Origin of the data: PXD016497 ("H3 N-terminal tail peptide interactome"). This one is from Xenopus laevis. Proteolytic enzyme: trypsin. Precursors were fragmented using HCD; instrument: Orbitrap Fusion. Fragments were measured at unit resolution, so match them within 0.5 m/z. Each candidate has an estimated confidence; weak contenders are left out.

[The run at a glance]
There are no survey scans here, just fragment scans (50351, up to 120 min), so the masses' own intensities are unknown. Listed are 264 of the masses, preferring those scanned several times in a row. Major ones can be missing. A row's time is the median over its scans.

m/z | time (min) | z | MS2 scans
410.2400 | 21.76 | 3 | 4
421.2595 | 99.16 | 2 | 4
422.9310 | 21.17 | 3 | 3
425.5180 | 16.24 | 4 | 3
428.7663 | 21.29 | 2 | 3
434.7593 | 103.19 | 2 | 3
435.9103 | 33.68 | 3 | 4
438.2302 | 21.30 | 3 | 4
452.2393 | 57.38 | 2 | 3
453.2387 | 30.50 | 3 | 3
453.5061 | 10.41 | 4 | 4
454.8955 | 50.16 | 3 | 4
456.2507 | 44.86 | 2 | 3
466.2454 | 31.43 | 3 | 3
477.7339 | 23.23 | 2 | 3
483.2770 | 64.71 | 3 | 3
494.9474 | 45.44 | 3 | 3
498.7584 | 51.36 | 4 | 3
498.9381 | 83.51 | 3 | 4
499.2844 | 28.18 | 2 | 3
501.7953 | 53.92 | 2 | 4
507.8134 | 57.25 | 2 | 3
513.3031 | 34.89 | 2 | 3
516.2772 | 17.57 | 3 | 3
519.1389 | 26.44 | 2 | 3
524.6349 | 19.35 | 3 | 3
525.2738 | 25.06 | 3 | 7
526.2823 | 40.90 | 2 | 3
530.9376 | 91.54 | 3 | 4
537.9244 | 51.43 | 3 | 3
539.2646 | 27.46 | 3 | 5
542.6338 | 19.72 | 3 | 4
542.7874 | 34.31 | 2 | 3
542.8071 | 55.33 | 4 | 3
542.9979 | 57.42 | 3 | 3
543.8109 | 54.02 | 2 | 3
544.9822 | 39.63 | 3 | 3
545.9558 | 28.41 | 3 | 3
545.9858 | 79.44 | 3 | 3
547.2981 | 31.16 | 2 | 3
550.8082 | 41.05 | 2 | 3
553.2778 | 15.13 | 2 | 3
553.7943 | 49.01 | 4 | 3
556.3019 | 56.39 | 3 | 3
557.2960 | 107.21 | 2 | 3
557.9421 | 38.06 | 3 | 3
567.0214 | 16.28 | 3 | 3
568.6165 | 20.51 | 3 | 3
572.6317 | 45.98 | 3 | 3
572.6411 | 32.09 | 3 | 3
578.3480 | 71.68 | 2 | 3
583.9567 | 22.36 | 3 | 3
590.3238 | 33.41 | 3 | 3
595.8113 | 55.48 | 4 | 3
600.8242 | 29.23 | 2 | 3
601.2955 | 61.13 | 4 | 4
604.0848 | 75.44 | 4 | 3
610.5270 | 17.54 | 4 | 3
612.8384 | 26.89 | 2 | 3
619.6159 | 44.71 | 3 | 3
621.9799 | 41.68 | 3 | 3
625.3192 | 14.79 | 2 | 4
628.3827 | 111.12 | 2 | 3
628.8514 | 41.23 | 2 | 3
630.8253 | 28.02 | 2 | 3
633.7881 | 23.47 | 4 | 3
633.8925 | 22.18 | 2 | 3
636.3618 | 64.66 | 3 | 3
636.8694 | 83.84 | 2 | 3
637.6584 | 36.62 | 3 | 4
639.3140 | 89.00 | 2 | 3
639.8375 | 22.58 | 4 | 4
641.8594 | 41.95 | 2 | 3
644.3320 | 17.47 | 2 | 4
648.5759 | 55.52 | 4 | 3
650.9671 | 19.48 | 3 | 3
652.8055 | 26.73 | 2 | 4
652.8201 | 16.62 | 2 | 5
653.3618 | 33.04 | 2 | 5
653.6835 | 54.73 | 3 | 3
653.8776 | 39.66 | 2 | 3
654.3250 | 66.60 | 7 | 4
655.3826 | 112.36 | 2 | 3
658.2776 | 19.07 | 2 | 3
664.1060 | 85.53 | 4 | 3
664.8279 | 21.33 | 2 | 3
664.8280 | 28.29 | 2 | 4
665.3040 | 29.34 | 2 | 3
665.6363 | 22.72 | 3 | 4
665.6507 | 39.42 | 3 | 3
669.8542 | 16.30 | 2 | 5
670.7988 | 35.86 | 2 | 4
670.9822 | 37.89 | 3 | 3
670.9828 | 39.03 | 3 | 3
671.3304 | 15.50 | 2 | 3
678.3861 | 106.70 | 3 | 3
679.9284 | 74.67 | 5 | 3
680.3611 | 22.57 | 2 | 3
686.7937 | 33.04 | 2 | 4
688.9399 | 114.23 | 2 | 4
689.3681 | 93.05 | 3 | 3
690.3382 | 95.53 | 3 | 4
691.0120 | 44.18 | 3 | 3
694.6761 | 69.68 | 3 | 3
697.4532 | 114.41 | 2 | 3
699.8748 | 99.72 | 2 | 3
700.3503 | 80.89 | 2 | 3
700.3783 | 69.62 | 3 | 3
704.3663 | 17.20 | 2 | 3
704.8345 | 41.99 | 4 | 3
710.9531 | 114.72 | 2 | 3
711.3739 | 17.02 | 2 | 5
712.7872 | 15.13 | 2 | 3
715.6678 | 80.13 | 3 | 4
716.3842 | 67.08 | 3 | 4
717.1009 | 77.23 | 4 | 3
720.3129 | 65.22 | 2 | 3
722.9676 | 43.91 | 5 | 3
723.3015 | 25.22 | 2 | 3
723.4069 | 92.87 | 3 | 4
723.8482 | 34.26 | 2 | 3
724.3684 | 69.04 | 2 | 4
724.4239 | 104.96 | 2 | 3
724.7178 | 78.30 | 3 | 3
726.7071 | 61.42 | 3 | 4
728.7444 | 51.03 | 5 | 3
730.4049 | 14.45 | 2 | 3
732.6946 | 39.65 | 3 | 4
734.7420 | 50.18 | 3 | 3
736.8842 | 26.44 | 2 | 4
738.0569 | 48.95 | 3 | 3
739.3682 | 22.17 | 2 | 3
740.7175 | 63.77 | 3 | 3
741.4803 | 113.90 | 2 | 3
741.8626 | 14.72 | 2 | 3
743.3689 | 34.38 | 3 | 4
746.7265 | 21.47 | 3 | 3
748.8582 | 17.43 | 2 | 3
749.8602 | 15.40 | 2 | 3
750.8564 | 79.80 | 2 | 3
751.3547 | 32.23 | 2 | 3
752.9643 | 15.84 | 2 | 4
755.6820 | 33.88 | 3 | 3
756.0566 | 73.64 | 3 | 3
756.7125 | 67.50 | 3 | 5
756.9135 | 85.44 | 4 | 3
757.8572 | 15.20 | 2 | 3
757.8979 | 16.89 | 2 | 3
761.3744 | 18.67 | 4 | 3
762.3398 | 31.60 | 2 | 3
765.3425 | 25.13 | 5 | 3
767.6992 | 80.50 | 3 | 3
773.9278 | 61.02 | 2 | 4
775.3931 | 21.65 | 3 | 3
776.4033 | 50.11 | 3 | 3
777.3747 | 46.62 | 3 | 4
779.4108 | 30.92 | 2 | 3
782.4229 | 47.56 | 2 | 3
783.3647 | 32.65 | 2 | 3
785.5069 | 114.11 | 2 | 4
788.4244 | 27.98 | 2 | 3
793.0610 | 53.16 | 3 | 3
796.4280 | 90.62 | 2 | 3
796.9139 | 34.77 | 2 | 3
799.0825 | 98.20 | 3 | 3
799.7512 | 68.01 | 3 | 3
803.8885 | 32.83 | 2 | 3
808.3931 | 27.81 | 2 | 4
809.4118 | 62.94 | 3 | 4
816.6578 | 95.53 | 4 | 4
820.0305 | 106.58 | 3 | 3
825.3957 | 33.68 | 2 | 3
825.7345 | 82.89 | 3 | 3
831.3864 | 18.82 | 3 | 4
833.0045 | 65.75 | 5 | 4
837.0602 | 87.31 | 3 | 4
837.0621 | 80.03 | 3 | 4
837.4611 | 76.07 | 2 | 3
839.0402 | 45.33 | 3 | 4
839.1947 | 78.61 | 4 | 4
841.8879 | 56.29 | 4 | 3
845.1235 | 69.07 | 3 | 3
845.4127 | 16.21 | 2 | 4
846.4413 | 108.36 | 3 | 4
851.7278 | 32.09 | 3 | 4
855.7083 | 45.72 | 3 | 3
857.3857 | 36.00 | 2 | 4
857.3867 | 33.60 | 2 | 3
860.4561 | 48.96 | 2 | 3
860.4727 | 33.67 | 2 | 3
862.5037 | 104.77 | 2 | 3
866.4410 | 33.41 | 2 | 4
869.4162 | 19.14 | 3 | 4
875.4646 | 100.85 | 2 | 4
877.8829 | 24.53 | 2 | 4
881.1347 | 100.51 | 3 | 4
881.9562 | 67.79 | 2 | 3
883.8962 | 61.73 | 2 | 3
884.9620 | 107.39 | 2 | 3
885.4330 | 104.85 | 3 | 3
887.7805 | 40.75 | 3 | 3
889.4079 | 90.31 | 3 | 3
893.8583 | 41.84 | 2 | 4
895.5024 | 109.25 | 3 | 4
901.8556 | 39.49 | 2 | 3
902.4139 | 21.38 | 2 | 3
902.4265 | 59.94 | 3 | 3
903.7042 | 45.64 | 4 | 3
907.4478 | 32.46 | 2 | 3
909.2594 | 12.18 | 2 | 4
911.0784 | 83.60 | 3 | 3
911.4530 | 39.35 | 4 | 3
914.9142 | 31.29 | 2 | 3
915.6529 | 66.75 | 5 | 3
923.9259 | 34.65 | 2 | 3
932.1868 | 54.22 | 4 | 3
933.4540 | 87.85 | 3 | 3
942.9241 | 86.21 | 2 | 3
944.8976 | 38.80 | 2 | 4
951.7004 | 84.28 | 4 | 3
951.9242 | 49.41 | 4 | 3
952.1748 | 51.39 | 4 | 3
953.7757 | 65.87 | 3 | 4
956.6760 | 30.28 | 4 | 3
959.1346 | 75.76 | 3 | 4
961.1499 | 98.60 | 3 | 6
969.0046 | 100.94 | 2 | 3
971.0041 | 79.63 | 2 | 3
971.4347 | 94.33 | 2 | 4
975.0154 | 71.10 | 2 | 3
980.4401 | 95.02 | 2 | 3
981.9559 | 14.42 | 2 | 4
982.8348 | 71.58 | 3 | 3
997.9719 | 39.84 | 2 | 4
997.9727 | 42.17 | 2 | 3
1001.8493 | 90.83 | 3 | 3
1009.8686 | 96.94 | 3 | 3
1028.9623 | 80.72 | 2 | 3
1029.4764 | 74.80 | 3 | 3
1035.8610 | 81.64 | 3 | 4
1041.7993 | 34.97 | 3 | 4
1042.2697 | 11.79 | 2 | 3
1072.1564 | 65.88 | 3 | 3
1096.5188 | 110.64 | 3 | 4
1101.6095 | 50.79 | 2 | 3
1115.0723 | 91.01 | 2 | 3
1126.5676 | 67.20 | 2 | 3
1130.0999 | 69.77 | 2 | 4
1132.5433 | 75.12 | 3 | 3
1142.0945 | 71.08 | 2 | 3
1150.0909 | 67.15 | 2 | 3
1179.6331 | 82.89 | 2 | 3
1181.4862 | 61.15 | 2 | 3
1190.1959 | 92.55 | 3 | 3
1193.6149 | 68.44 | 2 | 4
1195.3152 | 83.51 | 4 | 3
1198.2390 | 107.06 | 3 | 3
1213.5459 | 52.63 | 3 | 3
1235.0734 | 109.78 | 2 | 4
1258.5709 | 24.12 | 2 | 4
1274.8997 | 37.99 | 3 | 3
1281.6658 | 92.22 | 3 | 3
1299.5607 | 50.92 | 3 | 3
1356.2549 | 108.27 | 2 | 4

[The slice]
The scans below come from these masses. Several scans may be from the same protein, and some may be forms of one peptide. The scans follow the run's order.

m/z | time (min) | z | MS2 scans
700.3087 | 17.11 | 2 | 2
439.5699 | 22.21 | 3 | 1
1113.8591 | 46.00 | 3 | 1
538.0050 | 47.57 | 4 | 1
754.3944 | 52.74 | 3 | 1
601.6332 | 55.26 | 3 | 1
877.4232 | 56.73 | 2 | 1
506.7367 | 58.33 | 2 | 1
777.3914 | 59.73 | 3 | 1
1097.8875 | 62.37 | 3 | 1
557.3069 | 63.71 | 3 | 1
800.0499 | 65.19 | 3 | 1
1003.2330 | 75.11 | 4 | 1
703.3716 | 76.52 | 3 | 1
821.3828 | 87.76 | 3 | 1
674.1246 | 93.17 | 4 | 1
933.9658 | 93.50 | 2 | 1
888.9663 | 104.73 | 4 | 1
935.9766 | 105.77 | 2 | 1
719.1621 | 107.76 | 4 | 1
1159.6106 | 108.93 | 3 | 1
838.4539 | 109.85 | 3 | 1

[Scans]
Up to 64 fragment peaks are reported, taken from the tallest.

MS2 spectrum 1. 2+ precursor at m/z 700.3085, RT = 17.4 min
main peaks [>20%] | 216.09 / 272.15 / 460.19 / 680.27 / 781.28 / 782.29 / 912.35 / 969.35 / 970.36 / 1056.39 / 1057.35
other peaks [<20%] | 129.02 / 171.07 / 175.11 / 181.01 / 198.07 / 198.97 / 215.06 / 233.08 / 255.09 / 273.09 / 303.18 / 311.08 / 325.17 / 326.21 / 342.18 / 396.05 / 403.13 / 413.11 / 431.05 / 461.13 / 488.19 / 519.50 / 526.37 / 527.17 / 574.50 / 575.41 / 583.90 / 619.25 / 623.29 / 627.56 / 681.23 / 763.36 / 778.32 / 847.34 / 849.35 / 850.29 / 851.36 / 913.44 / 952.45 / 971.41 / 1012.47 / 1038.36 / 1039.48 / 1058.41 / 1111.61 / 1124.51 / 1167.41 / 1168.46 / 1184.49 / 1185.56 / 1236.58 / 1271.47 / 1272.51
Best match: GASQSGMTGYGMPR
Estimated confidence: very high
Peak assignments:
175.11  y1
272.15  y2
403.13  y3
460.19  y4
623.29  y5
680.27  y6
781.28  y7
912.35  y8
969.35  y9
1056.39  y10
1184.49  y11
1271.47  y12
129.02  b2
216.09  b3
431.05  b5
488.19  b6
619.25  b7
255.09  y2-NH3
763.36  y7-H2O
952.45  y9-NH3
1038.36  y10-H2O
1167.41  y11-NH3
583.90  y11-H2O++
198.07  b3-H2O
326.21  b4-H2O
413.11  b5-H2O
461.13  y4 M+1
681.23  y6 M+1
782.29  y7 M+1
913.44  y8 M+1
970.36  y9 M+1
1057.35  y10 M+1
1168.46  y11-NH3 M+1

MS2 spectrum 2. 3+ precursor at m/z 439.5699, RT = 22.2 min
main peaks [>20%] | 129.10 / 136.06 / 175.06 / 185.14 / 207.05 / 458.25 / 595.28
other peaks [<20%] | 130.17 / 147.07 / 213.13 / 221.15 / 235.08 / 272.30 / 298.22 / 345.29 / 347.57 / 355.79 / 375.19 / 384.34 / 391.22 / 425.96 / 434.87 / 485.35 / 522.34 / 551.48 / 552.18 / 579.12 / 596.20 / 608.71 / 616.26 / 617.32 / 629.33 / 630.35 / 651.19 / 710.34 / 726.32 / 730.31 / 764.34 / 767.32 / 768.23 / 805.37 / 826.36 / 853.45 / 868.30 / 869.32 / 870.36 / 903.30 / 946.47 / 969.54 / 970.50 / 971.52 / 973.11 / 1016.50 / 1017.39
Best match: YALTTGDHGIIR
Estimated confidence: very high
Peak assignments:
175.06  y1
458.25  y4
595.28  y5
298.22  y5++
710.34  y6
767.32  y7
384.34  y7++
868.30  y8
434.87  y8++
969.54  y9
485.35  y9++
235.08  b2
375.19  y7-H2O++
207.05  a2
136.06  immonium Y
596.20  y5 M+1
869.32  y8 M+1
970.50  y9 M+1

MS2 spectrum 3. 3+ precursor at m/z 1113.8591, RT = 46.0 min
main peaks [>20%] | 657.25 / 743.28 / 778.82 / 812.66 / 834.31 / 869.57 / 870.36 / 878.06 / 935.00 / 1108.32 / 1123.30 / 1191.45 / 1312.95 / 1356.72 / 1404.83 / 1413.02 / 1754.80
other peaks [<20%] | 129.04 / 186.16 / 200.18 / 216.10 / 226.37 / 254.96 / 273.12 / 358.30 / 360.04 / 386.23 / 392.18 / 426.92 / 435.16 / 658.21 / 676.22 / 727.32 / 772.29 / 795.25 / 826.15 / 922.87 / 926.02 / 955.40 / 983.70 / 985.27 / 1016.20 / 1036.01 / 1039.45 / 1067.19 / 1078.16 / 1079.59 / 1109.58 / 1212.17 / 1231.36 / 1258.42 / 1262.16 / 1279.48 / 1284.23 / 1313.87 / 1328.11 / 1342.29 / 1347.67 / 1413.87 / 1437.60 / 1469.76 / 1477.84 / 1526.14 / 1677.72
Best match: ASNLENSTYDLYTIPKDTDSQNPDAPEGKR
Estimated confidence: high
Peak assignments:
360.04  y3
772.29  y7
869.57  y8
983.70  y9
1754.80  y16
878.06  y16++
985.27  y18++
1123.30  y20++
1262.16  y22++
1312.95  y23++
1413.02  y25++
1477.84  y26++
273.12  b3
386.23  b4
1342.29  b24++
1191.45  b11-NH3
657.25  y6 or y18+++
1108.32  p-H2O+++

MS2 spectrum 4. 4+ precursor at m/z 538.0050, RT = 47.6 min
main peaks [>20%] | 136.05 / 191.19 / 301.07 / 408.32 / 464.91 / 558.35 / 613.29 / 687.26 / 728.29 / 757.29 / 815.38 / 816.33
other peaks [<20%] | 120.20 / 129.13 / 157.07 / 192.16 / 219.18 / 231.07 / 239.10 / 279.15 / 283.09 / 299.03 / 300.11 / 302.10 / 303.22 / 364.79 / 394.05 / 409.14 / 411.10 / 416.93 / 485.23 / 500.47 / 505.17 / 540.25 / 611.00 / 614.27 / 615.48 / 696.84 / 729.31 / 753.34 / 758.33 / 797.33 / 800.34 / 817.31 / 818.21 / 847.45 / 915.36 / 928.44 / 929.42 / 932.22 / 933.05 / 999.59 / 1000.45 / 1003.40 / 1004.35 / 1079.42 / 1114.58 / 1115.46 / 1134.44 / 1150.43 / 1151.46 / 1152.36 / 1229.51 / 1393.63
Best match: AFTHTAQYDDAISDYFRK
Estimated confidence: very high
Peak assignments:
303.22  y2
613.29  y4
728.29  y5
364.79  y5++
815.38  y6
408.32  y6++
928.44  y7
999.59  y8
500.47  y8++
1114.58  y9
1229.51  y10
696.84  y11++
219.18  b2
757.29  b7
1150.43  b10
129.13  y1-H2O
797.33  y6-H2O
540.25  b5-H2O
191.19  a2
1393.63  a13
464.91  y7++ or y11+++
136.05  immonium Y
729.31  y5 M+1
758.33  b7 M+1
816.33  y6 M+1
1151.46  b10 M+1

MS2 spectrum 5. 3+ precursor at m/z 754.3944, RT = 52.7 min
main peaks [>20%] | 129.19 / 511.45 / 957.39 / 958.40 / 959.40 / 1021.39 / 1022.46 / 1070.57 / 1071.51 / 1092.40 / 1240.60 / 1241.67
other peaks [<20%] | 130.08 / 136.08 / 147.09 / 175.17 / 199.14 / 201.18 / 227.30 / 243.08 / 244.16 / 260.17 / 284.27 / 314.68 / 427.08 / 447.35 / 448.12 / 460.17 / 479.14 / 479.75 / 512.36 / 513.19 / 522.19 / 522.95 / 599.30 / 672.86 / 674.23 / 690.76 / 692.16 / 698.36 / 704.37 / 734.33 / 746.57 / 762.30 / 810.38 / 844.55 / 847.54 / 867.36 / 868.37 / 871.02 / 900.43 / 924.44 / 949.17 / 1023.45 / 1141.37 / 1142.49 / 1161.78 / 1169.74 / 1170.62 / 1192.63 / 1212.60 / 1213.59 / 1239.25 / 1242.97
Best match: IISREVSDGIVAPGYEDEALK
Estimated confidence: very high
Peak assignments:
147.09  y1
260.17  y2
460.17  y4
704.37  y6
867.36  y7
924.44  y8
1021.39  y9
511.45  y9++
1092.40  y10
227.30  b2
599.30  b5
698.36  b6
900.43  b8
957.39  b9
479.14  b9++
1070.57  b10
1169.74  b11
1240.60  b12
243.08  y2-NH3
199.14  a2
136.08  immonium Y
1241.67  b12 M+1

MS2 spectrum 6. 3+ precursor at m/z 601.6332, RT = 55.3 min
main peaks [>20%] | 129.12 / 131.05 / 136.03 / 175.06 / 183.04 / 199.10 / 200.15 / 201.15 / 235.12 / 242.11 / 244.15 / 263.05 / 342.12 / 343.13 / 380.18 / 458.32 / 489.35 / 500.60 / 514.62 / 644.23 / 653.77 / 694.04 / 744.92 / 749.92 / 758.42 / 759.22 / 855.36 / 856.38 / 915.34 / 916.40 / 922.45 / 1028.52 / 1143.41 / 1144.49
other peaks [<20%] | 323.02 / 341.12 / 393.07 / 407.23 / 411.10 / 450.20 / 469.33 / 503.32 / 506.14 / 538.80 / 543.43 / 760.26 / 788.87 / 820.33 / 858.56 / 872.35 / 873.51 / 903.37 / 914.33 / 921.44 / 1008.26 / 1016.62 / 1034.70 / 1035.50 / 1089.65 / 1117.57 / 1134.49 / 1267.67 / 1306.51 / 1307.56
Best match: GVIQVYDLGVDGHGMSR
Estimated confidence: very high
Peak assignments:
175.06  y1
393.07  y3
450.20  y4
644.23  y6
759.22  y7
915.34  y9
458.32  y9++
1028.52  y10
514.62  y10++
1143.41  y11
1306.51  y12
653.77  y12++
873.51  y16++
129.12  a2
242.11  a3
380.18  b4-H2O or y7++
469.33  y13+++ or a5
758.42  y14-H2O++ or b7-NH3
136.03  immonium Y
760.26  y7 M+1
916.40  y9 M+1
1144.49  y11 M+1
1307.56  y12 M+1

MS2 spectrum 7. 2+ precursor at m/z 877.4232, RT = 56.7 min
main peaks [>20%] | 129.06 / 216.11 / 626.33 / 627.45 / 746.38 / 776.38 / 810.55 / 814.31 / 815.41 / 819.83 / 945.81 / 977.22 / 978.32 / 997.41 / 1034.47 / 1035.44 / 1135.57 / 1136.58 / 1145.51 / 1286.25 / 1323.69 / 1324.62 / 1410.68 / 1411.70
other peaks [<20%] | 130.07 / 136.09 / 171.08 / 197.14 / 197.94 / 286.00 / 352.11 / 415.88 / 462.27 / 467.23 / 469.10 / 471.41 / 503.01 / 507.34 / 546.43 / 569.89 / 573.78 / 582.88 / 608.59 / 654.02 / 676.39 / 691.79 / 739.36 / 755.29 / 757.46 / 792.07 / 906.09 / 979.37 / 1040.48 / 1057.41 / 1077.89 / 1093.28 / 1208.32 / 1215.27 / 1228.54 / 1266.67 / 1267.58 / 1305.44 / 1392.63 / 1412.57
Relative to scan 1, this peptide measures about 354.23 Da heavier. Recurring here: that scan's b2 and b3. Moved by the same mass: scan 1's y2 to 626.33 (y5 here), y3 to 757.46 (y6 here), y4 to 814.31 (y7 here), y6 to 1034.47 (y9 here), y7 to 1135.57 (y10 here).
Best match: GASQSGMTGYGMPRQIL
Estimated confidence: very high
Peak assignments:
626.33  y5
757.46  y6
814.31  y7
1034.47  y9
1135.57  y10
1266.67  y11
1323.69  y12
1410.68  y13
129.06  b2
216.11  b3
997.41  b11
755.29  b15++
739.36  y6-H2O
1392.63  y13-H2O
136.09  immonium Y
627.45  y5 M+1
1035.44  y9 M+1
1136.58  y10 M+1
1267.58  y11 M+1
1324.62  y12 M+1
1411.70  y13 M+1

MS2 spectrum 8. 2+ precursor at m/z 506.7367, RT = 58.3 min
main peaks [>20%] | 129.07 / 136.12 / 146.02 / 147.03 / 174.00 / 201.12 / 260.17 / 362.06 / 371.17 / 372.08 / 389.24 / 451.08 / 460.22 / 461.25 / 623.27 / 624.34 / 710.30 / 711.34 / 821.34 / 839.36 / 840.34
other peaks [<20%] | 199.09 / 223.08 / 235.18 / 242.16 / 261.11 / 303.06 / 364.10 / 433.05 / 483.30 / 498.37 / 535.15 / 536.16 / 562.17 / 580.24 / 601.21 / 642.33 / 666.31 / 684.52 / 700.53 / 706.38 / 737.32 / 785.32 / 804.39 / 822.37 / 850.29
Best match: [+42.0106]-MESYAELK
Estimated confidence: very high
Peak assignments:
260.17  y2
389.24  y3
460.22  y4
623.27  y5
710.30  y6
839.36  y7
174.00  b1
303.06  b2
129.07  y1-H2O
242.16  y2-H2O
371.17  y3-H2O
821.34  y7-H2O
535.15  b4-H2O
146.02  a1
362.06  a3
136.12  immonium Y
461.25  y4 M+1

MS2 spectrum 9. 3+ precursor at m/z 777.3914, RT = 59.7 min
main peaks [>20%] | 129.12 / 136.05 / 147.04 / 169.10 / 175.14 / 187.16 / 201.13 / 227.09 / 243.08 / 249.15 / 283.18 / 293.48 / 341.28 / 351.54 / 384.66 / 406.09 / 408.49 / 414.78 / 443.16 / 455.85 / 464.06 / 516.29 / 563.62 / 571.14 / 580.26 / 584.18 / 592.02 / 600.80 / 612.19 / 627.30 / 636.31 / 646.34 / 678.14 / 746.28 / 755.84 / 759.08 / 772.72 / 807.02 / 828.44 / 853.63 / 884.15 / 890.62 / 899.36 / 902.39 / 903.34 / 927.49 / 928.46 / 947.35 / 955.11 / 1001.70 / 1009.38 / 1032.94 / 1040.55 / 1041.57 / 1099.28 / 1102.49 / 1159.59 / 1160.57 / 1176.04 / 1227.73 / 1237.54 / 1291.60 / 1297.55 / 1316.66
Best match: SNSQGRVVVLMGSISDLAHCEK
Estimated confidence: high
Peak assignments:
147.04  y1
516.29  y4
902.39  y8
1102.49  y10
1159.59  y11
580.26  y11++
828.44  b8
414.78  b8++
927.49  b9
1040.55  b10
129.12  y1-H2O
903.34  y8 M+1
928.46  b9 M+1
1160.57  y11 M+1

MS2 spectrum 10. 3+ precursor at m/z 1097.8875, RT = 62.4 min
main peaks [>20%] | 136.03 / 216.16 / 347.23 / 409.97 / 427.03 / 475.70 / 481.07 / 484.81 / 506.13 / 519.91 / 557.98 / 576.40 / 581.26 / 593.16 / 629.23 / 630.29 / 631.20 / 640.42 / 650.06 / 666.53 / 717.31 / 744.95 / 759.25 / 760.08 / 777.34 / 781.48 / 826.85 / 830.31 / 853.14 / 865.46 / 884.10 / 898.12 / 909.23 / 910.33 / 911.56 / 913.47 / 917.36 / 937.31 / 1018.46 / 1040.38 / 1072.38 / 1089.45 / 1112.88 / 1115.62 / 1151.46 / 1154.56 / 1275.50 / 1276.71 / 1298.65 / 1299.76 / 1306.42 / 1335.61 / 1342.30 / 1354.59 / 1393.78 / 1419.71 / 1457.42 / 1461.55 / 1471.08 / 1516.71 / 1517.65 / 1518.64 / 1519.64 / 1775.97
Best match: IAPTRNEQQLFYVSQPGSSVATSLSPGEAEK
Estimated confidence: very high
Peak assignments:
347.23  y3
630.29  y6
717.31  y7
830.31  y8
917.36  y9
1018.46  y10
1089.45  y11
1275.50  y13
1419.71  y15
1516.71  y16
759.25  y16++
910.33  b8
519.91  b9++
1151.46  b10
576.40  b10++
1298.65  b11
650.06  b11++
1775.97  b15
937.31  b16++
136.03  immonium Y
631.20  y6 M+1

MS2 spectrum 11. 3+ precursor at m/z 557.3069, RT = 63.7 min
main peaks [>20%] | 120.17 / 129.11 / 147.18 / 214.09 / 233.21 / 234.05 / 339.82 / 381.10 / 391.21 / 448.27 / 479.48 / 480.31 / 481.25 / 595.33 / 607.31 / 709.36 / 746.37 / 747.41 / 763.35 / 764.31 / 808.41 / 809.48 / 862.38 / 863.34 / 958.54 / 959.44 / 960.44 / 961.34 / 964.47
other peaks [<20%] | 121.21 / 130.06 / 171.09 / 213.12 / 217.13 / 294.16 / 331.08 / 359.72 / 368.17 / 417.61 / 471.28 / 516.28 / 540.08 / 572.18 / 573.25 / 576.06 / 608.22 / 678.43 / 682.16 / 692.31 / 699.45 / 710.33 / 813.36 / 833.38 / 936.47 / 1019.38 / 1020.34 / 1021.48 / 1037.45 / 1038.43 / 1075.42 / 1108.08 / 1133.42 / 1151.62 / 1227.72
Best match: LLHDQVGVVNFGPFK
Estimated confidence: very high
Peak assignments:
147.18  y1
294.16  y2
391.21  y3
448.27  y4
595.33  y5
709.36  y6
808.41  y7
964.47  y9
607.31  b5
763.35  b7
862.38  b8
1075.42  b10
129.11  y1-H2O
692.31  y6-NH3
746.37  b7-NH3
678.43  a6
120.17  immonium F
608.22  b5 M+1
710.33  y6 M+1
764.31  b7 M+1
809.48  y7 M+1
863.34  b8 M+1

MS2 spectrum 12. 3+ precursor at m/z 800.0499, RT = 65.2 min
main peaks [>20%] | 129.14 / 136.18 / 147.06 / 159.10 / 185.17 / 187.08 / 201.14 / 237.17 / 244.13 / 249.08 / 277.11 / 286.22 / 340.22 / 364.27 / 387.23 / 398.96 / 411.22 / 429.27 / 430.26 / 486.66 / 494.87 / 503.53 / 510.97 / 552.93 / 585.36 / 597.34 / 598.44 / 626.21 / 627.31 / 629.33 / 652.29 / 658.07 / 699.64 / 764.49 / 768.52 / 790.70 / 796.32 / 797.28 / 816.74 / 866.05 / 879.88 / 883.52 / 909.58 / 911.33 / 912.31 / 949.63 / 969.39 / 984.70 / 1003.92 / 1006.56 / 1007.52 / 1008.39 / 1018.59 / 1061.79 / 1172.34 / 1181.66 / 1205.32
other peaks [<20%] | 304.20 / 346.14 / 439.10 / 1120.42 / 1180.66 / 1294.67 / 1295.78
Best match: YLSFSAPDKDGLPSGVS[+79.9663]PAPNAK
Estimated confidence: very high
Peak assignments:
147.06  y1
429.27  y4
597.34  y6
764.49  y7
1007.52  y10
552.93  y11++
1061.79  y21++
277.11  b2
364.27  b3
1181.66  b11
1294.67  b12
768.52  b15++
129.14  y1-H2O
201.14  y2-NH3
411.22  y4-H2O
909.58  y10-H3PO4
346.14  b3-H2O
249.08  a2
816.74  y16++ or y17-H3PO4++
136.18  immonium Y
430.26  y4 M+1
1295.78  b12 M+1

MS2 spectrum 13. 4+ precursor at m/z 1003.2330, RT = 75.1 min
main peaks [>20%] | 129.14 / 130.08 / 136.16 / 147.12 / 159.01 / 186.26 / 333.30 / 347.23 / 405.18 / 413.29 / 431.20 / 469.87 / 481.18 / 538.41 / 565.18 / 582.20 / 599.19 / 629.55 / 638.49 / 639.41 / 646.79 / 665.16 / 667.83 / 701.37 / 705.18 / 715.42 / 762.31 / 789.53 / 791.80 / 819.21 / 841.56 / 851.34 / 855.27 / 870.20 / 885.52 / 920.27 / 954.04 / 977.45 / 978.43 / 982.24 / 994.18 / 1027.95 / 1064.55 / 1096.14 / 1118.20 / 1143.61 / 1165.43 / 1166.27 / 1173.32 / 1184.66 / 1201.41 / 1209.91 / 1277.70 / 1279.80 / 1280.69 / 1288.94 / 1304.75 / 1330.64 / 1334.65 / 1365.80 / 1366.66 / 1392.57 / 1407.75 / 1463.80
Best match: no peptide assigned

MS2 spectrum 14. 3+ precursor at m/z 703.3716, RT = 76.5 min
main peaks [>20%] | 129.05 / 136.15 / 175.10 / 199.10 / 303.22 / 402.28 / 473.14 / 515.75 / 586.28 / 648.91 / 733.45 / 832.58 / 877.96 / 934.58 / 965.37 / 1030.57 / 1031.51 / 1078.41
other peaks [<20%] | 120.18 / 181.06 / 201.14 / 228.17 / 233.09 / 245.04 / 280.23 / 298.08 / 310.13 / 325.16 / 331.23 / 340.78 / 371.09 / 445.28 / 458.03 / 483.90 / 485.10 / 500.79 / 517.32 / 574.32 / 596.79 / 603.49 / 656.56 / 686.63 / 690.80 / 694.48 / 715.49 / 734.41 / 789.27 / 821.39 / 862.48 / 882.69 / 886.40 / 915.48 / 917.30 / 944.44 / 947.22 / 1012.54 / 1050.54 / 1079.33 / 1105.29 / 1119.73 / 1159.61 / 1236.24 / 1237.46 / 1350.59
Best match: IKSEYDGDGIPTVFIAVAGR
Estimated confidence: very high
Peak assignments:
175.10  y1
303.22  y3
402.28  y4
473.14  y5
586.28  y6
733.45  y7
832.58  y8
1030.57  y10
515.75  y10++
458.03  b4
965.37  b9
1078.41  b10
715.49  y7-H2O
915.48  y9-H2O
120.18  immonium F
136.15  immonium Y
734.41  y7 M+1
1031.51  y10 M+1
1079.33  b10 M+1

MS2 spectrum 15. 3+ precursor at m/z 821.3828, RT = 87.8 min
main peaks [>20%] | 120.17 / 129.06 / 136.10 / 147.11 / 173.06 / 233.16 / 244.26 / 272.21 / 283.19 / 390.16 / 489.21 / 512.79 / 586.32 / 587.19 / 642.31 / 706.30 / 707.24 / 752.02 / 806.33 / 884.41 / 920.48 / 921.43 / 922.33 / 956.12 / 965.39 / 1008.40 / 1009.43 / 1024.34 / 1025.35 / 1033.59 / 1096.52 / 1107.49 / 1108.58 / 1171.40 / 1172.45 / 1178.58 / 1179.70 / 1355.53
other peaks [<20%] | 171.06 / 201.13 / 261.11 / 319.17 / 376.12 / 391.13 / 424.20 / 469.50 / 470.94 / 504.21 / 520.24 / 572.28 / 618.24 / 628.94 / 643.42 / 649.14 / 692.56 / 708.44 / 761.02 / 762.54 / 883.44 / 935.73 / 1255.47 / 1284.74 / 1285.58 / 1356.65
Best match: GADRMSSFGDFIAVSDVCDVATAK
Estimated confidence: very high
Peak assignments:
147.11  y1
319.17  y3
390.16  y4
489.21  y5
707.24  y7
806.33  y8
921.43  y9
1008.40  y10
1107.49  y11
1178.58  y12
618.24  b6
1024.34  b10
512.79  b10++
1171.40  b11
586.32  b11++
1355.53  b13
129.06  b2 or y1-H2O
120.17  immonium F
1009.43  y10 M+1
1025.35  b10 M+1
1108.58  y11 M+1
1172.45  b11 M+1
1179.70  y12 M+1
1356.65  b13 M+1

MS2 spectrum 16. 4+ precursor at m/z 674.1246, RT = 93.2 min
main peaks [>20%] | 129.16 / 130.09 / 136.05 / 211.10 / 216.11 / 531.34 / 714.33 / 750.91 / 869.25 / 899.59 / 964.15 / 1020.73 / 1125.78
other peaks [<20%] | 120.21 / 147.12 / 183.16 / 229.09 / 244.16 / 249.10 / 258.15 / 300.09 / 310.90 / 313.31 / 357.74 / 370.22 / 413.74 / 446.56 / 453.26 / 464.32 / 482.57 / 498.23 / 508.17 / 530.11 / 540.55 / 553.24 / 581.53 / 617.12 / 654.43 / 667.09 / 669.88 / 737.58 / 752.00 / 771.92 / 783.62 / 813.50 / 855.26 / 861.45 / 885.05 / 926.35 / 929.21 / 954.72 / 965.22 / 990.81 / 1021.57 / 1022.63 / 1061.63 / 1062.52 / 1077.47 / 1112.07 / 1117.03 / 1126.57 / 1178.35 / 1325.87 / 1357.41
Best match: IDSKPLLEGTTLRVEDLVKEYFK
Estimated confidence: very high
Peak assignments:
147.12  y1
714.33  y5
357.74  y5++
813.50  y6
926.35  y7
899.59  y15++
964.15  y16++
1020.73  y17++
1077.47  y18++
1125.78  y19++
750.91  y19+++
229.09  b2
654.43  b6
990.81  b18++
129.16  y1-H2O
211.10  b2-H2O
669.88  p-H2O++++
120.21  immonium F
136.05  immonium Y

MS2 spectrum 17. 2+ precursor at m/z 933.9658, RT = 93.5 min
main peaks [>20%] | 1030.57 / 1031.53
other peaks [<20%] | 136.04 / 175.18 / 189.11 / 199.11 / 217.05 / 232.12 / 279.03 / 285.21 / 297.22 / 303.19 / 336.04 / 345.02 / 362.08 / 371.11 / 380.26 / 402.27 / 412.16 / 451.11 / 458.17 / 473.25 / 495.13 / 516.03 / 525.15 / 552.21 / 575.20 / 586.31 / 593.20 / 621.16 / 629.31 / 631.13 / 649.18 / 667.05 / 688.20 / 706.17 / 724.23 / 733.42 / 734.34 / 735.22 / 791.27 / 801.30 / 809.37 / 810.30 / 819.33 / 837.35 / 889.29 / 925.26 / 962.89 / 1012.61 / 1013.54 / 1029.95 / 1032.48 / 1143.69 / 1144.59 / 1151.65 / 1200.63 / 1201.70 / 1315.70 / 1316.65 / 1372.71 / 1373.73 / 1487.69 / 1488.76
Relative to scan 14, the neutral mass is about 241.18 Da lighter. Shared peaks include scan 14's y3, y4, y5, y6, y7 and y10. Shifted by that mass: scan 14's b4 to 217.05 (b2 here), b9 to 724.23 (b7 here), b10 to 837.35 (b8 here).
Best match: SEYDGDGIPTVFIAVAGR
Estimated confidence: very high
Peak assignments:
232.12  y2
303.19  y3
402.27  y4
473.25  y5
586.31  y6
733.42  y7
1030.57  y10
1143.69  y11
1200.63  y12
1315.70  y13
1372.71  y14
1487.69  y15
217.05  b2
495.13  b4
552.21  b5
667.05  b6
724.23  b7
837.35  b8
649.18  b6-H2O
706.17  b7-H2O
819.33  b8-H2O
189.11  a2
809.37  a8
136.04  immonium Y
734.34  y7 M+1
1031.53  y10 M+1
1144.59  y11 M+1
1201.70  y12 M+1
1316.65  y13 M+1
1373.73  y14 M+1
1488.76  y15 M+1

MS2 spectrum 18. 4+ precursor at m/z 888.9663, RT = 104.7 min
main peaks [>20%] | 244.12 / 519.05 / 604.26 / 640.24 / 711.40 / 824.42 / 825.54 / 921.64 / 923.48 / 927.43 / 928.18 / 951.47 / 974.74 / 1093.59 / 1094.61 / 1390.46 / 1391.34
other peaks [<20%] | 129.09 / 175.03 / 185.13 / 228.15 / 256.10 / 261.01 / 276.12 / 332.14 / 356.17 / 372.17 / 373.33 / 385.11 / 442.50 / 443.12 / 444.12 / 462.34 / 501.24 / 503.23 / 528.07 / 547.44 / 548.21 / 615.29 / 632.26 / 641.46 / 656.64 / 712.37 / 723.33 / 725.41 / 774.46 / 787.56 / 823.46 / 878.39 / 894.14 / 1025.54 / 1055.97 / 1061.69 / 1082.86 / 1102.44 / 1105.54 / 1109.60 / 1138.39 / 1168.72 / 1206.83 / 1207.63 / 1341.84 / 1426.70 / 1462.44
Best match: SGVQFIAAPSGSAADKVVIDSCNELGIVLAHTNLR
Estimated confidence: very high
Peak assignments:
175.03  y1
503.23  y4
640.24  y5
711.40  y6
356.17  y6++
824.42  y7
923.48  y8
462.34  y8++
1093.59  y10
547.44  y10++
1206.83  y11
725.41  y13++
656.64  y18+++
1341.84  y26++
1390.46  y27++
927.43  y27+++
974.74  y29+++
244.12  b3
372.17  b4
632.26  b6
774.46  b8
1102.44  b12
1109.60  b23++
385.11  y3-NH3
501.24  b5-H2O
615.29  b6-NH3
519.05  y9++ or b5
825.54  y7 M+1
1094.61  y10 M+1

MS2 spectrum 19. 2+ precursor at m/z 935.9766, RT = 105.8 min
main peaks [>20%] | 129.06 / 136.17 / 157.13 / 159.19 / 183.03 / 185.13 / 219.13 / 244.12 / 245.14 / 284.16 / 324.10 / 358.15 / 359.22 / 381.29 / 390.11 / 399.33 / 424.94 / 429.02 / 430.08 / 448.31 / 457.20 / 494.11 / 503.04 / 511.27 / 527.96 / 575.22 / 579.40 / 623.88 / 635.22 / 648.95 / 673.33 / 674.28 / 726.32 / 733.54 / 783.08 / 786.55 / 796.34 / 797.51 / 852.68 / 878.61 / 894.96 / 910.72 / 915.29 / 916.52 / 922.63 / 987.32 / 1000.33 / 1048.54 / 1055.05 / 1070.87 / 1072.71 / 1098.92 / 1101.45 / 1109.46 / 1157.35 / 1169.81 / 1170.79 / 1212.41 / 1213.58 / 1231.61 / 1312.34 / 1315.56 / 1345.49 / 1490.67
Best match: ALVDELEWEISQVDPK
Estimated confidence: very high
Peak assignments:
244.12  y2
673.33  y6
786.55  y7
915.29  y8
1101.45  y9
185.13  b2
284.16  b3
399.33  b4
527.96  b5
129.06  y1-H2O
381.29  b4-H2O
157.13  a2
159.19  immonium W

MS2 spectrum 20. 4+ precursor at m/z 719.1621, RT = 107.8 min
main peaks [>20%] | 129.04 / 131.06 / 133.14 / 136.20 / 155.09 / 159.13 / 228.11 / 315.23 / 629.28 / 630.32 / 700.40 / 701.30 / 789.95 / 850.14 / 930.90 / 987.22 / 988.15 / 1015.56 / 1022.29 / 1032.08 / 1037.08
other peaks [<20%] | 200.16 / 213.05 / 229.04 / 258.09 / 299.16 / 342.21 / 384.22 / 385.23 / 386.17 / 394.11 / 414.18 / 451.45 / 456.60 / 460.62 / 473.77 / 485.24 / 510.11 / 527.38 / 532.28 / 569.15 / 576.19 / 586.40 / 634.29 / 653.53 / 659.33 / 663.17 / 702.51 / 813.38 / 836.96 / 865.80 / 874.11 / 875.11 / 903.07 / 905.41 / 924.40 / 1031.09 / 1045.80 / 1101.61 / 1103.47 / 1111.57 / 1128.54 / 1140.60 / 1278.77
Best match: SAVQVWLKDGIVLSHLINSLAPNSIAK
Estimated confidence: very high
Peak assignments:
532.28  y5
629.28  y6
315.23  y6++
700.40  y7
813.38  y8
789.95  y15++
924.40  y18++
1045.80  y20++
258.09  b3
386.17  b4
485.24  b5
874.11  b16++
930.90  b17++
1031.09  b19++
129.04  y1-H2O
200.16  y2-H2O
1278.77  b12-H2O
1022.29  b19-H2O++
131.06  a2
630.32  y6 M+1
701.30  y7 M+1

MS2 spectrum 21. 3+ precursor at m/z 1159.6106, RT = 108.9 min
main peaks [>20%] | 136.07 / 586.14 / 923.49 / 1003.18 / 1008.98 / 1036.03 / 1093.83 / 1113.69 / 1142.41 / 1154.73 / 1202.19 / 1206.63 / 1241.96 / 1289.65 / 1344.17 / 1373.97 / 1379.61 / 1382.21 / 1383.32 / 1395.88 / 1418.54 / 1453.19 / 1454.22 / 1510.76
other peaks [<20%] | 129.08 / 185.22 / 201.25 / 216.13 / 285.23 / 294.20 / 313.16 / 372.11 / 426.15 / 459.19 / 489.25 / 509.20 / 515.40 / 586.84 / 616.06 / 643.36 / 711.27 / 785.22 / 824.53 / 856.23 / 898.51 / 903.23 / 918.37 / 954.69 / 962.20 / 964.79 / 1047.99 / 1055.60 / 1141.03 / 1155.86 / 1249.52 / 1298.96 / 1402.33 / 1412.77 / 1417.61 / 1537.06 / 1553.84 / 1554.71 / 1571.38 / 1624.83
Best match: SGVQSIAAPSGSAADKVVIDACNELGIVLAHTNLR
Estimated confidence: high
Peak assignments:
711.27  y6
824.53  y7
923.49  y8
1093.83  y10
1206.63  y11
1382.21  y27++
1417.61  y28++
1453.19  y29++
1036.03  y31+++
372.11  b4
459.19  b5
643.36  b7
898.51  b10
1113.69  b13
1383.32  b29++
216.13  a3

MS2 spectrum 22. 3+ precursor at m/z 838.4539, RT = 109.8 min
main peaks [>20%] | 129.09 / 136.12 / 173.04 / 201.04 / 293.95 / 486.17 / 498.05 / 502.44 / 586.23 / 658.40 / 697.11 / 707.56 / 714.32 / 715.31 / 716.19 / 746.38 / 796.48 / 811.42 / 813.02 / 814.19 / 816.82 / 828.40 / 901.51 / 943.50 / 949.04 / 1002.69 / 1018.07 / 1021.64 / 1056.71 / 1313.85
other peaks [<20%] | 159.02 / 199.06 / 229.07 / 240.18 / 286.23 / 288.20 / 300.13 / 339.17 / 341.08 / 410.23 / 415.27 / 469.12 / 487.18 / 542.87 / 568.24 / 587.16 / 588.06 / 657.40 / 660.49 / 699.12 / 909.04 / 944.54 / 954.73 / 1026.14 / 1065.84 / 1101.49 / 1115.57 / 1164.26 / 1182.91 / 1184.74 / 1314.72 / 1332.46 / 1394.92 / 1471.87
Best match: TVSAAGVTVEDAVEQIDIGGVTLLR
Estimated confidence: very high
Peak assignments:
502.44  y4
658.40  y6
715.31  y7
828.40  y8
943.50  y9
1056.71  y10
1184.74  y11
1313.85  y12
657.40  y12++
201.04  b2
586.23  b7
1101.49  b12
811.42  y8-NH3
341.08  b4-H2O
469.12  b6-H2O
568.24  b7-H2O
173.04  a2
288.20  y2 or b3
587.16  b7 M+1
716.19  y7 M+1
944.54  y9 M+1
1314.72  y12 M+1

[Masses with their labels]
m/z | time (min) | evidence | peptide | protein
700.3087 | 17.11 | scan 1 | GASQSGMTGYGMPR | tagln2.L
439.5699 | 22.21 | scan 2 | YALTTGDHGIIR | copa.L
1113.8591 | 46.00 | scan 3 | ASNLENSTYDLYTIPKDTDSQNPDAPEGKR | copa.L
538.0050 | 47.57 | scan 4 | AFTHTAQYDDAISDYFRK | atic.L
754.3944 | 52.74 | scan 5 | IISREVSDGIVAPGYEDEALK | atic.L
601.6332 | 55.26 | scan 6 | GVIQVYDLGVDGHGMSR | nup155.L
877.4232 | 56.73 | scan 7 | GASQSGMTGYGMPRQIL | tagln2.L
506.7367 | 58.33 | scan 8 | [+42.0106]-MESYAELK | Phosphoribosylaminoimidazole carboxylase (A0A974DX35)
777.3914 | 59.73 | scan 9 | SNSQGRVVVLMGSISDLAHCEK | Phosphoribosylaminoimidazole carboxylase (A0A974DX35)
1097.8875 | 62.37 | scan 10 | IAPTRNEQQLFYVSQPGSSVATSLSPGEAEK | mre11
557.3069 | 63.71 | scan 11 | LLHDQVGVVNFGPFK | copa.L
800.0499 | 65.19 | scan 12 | YLSFSAPDKDGLPSGVS[+79.9663]PAPNAK | a variant or close relative of pak2.S
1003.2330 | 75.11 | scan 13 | unknown | -
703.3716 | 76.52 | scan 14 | IKSEYDGDGIPTVFIAVAGR | Phosphoribosylaminoimidazole carboxylase (A0A974DX35)
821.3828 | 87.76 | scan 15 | GADRMSSFGDFIAVSDVCDVATAK | atic.L
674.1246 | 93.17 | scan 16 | IDSKPLLEGTTLRVEDLVKEYFK | mre11
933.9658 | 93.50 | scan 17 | SEYDGDGIPTVFIAVAGR | Phosphoribosylaminoimidazole carboxylase (A0A974DX35)
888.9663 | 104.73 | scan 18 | SGVQFIAAPSGSAADKVVIDSCNELGIVLAHTNLR | atic.L
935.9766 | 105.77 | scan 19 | ALVDELEWEISQVDPK | cnpy2.S
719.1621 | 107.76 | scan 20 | SAVQVWLKDGIVLSHLINSLAPNSIAK | tagln2.L
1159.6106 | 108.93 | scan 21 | SGVQSIAAPSGSAADKVVIDACNELGIVLAHTNLR | a variant or close relative of atic.L
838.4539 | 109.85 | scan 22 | TVSAAGVTVEDAVEQIDIGGVTLLR | atic.L

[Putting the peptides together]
- Scans 1, 7 and 20: 3 peptides of Transgelin (tagln2.L, A0A1L8FCQ5). These scans cover residues 51-77 and 181-197 of its 197 residues.
- Scans 2, 3 and 11: 3 peptides of Coatomer subunit alpha (copa.L, A0A8J0TIC5). These scans cover residues 399-428, 567-578 and 958-972 of its 1240 residues.
- Scans 4, 5, 15, 18, 21 and 22: 6 peptides of Bifunctional purine biosynthesis protein ATIC (atic.L, Q3KQ54) or of its close relatives.
- Scans 8, 9, 14 and 17: 4 peptides of Phosphoribosylaminoimidazole carboxylase (XELAEV_18005305mg, A0A974DX35). These scans cover residues 559-566, 820-841 and 870-889 of its 983 residues.
- Scans 10 and 16: 2 peptides of Double-strand break repair protein MRE11 (mre11, Q9W6K1). These scans cover residues 252-282 and 419-441 of its 711 residues.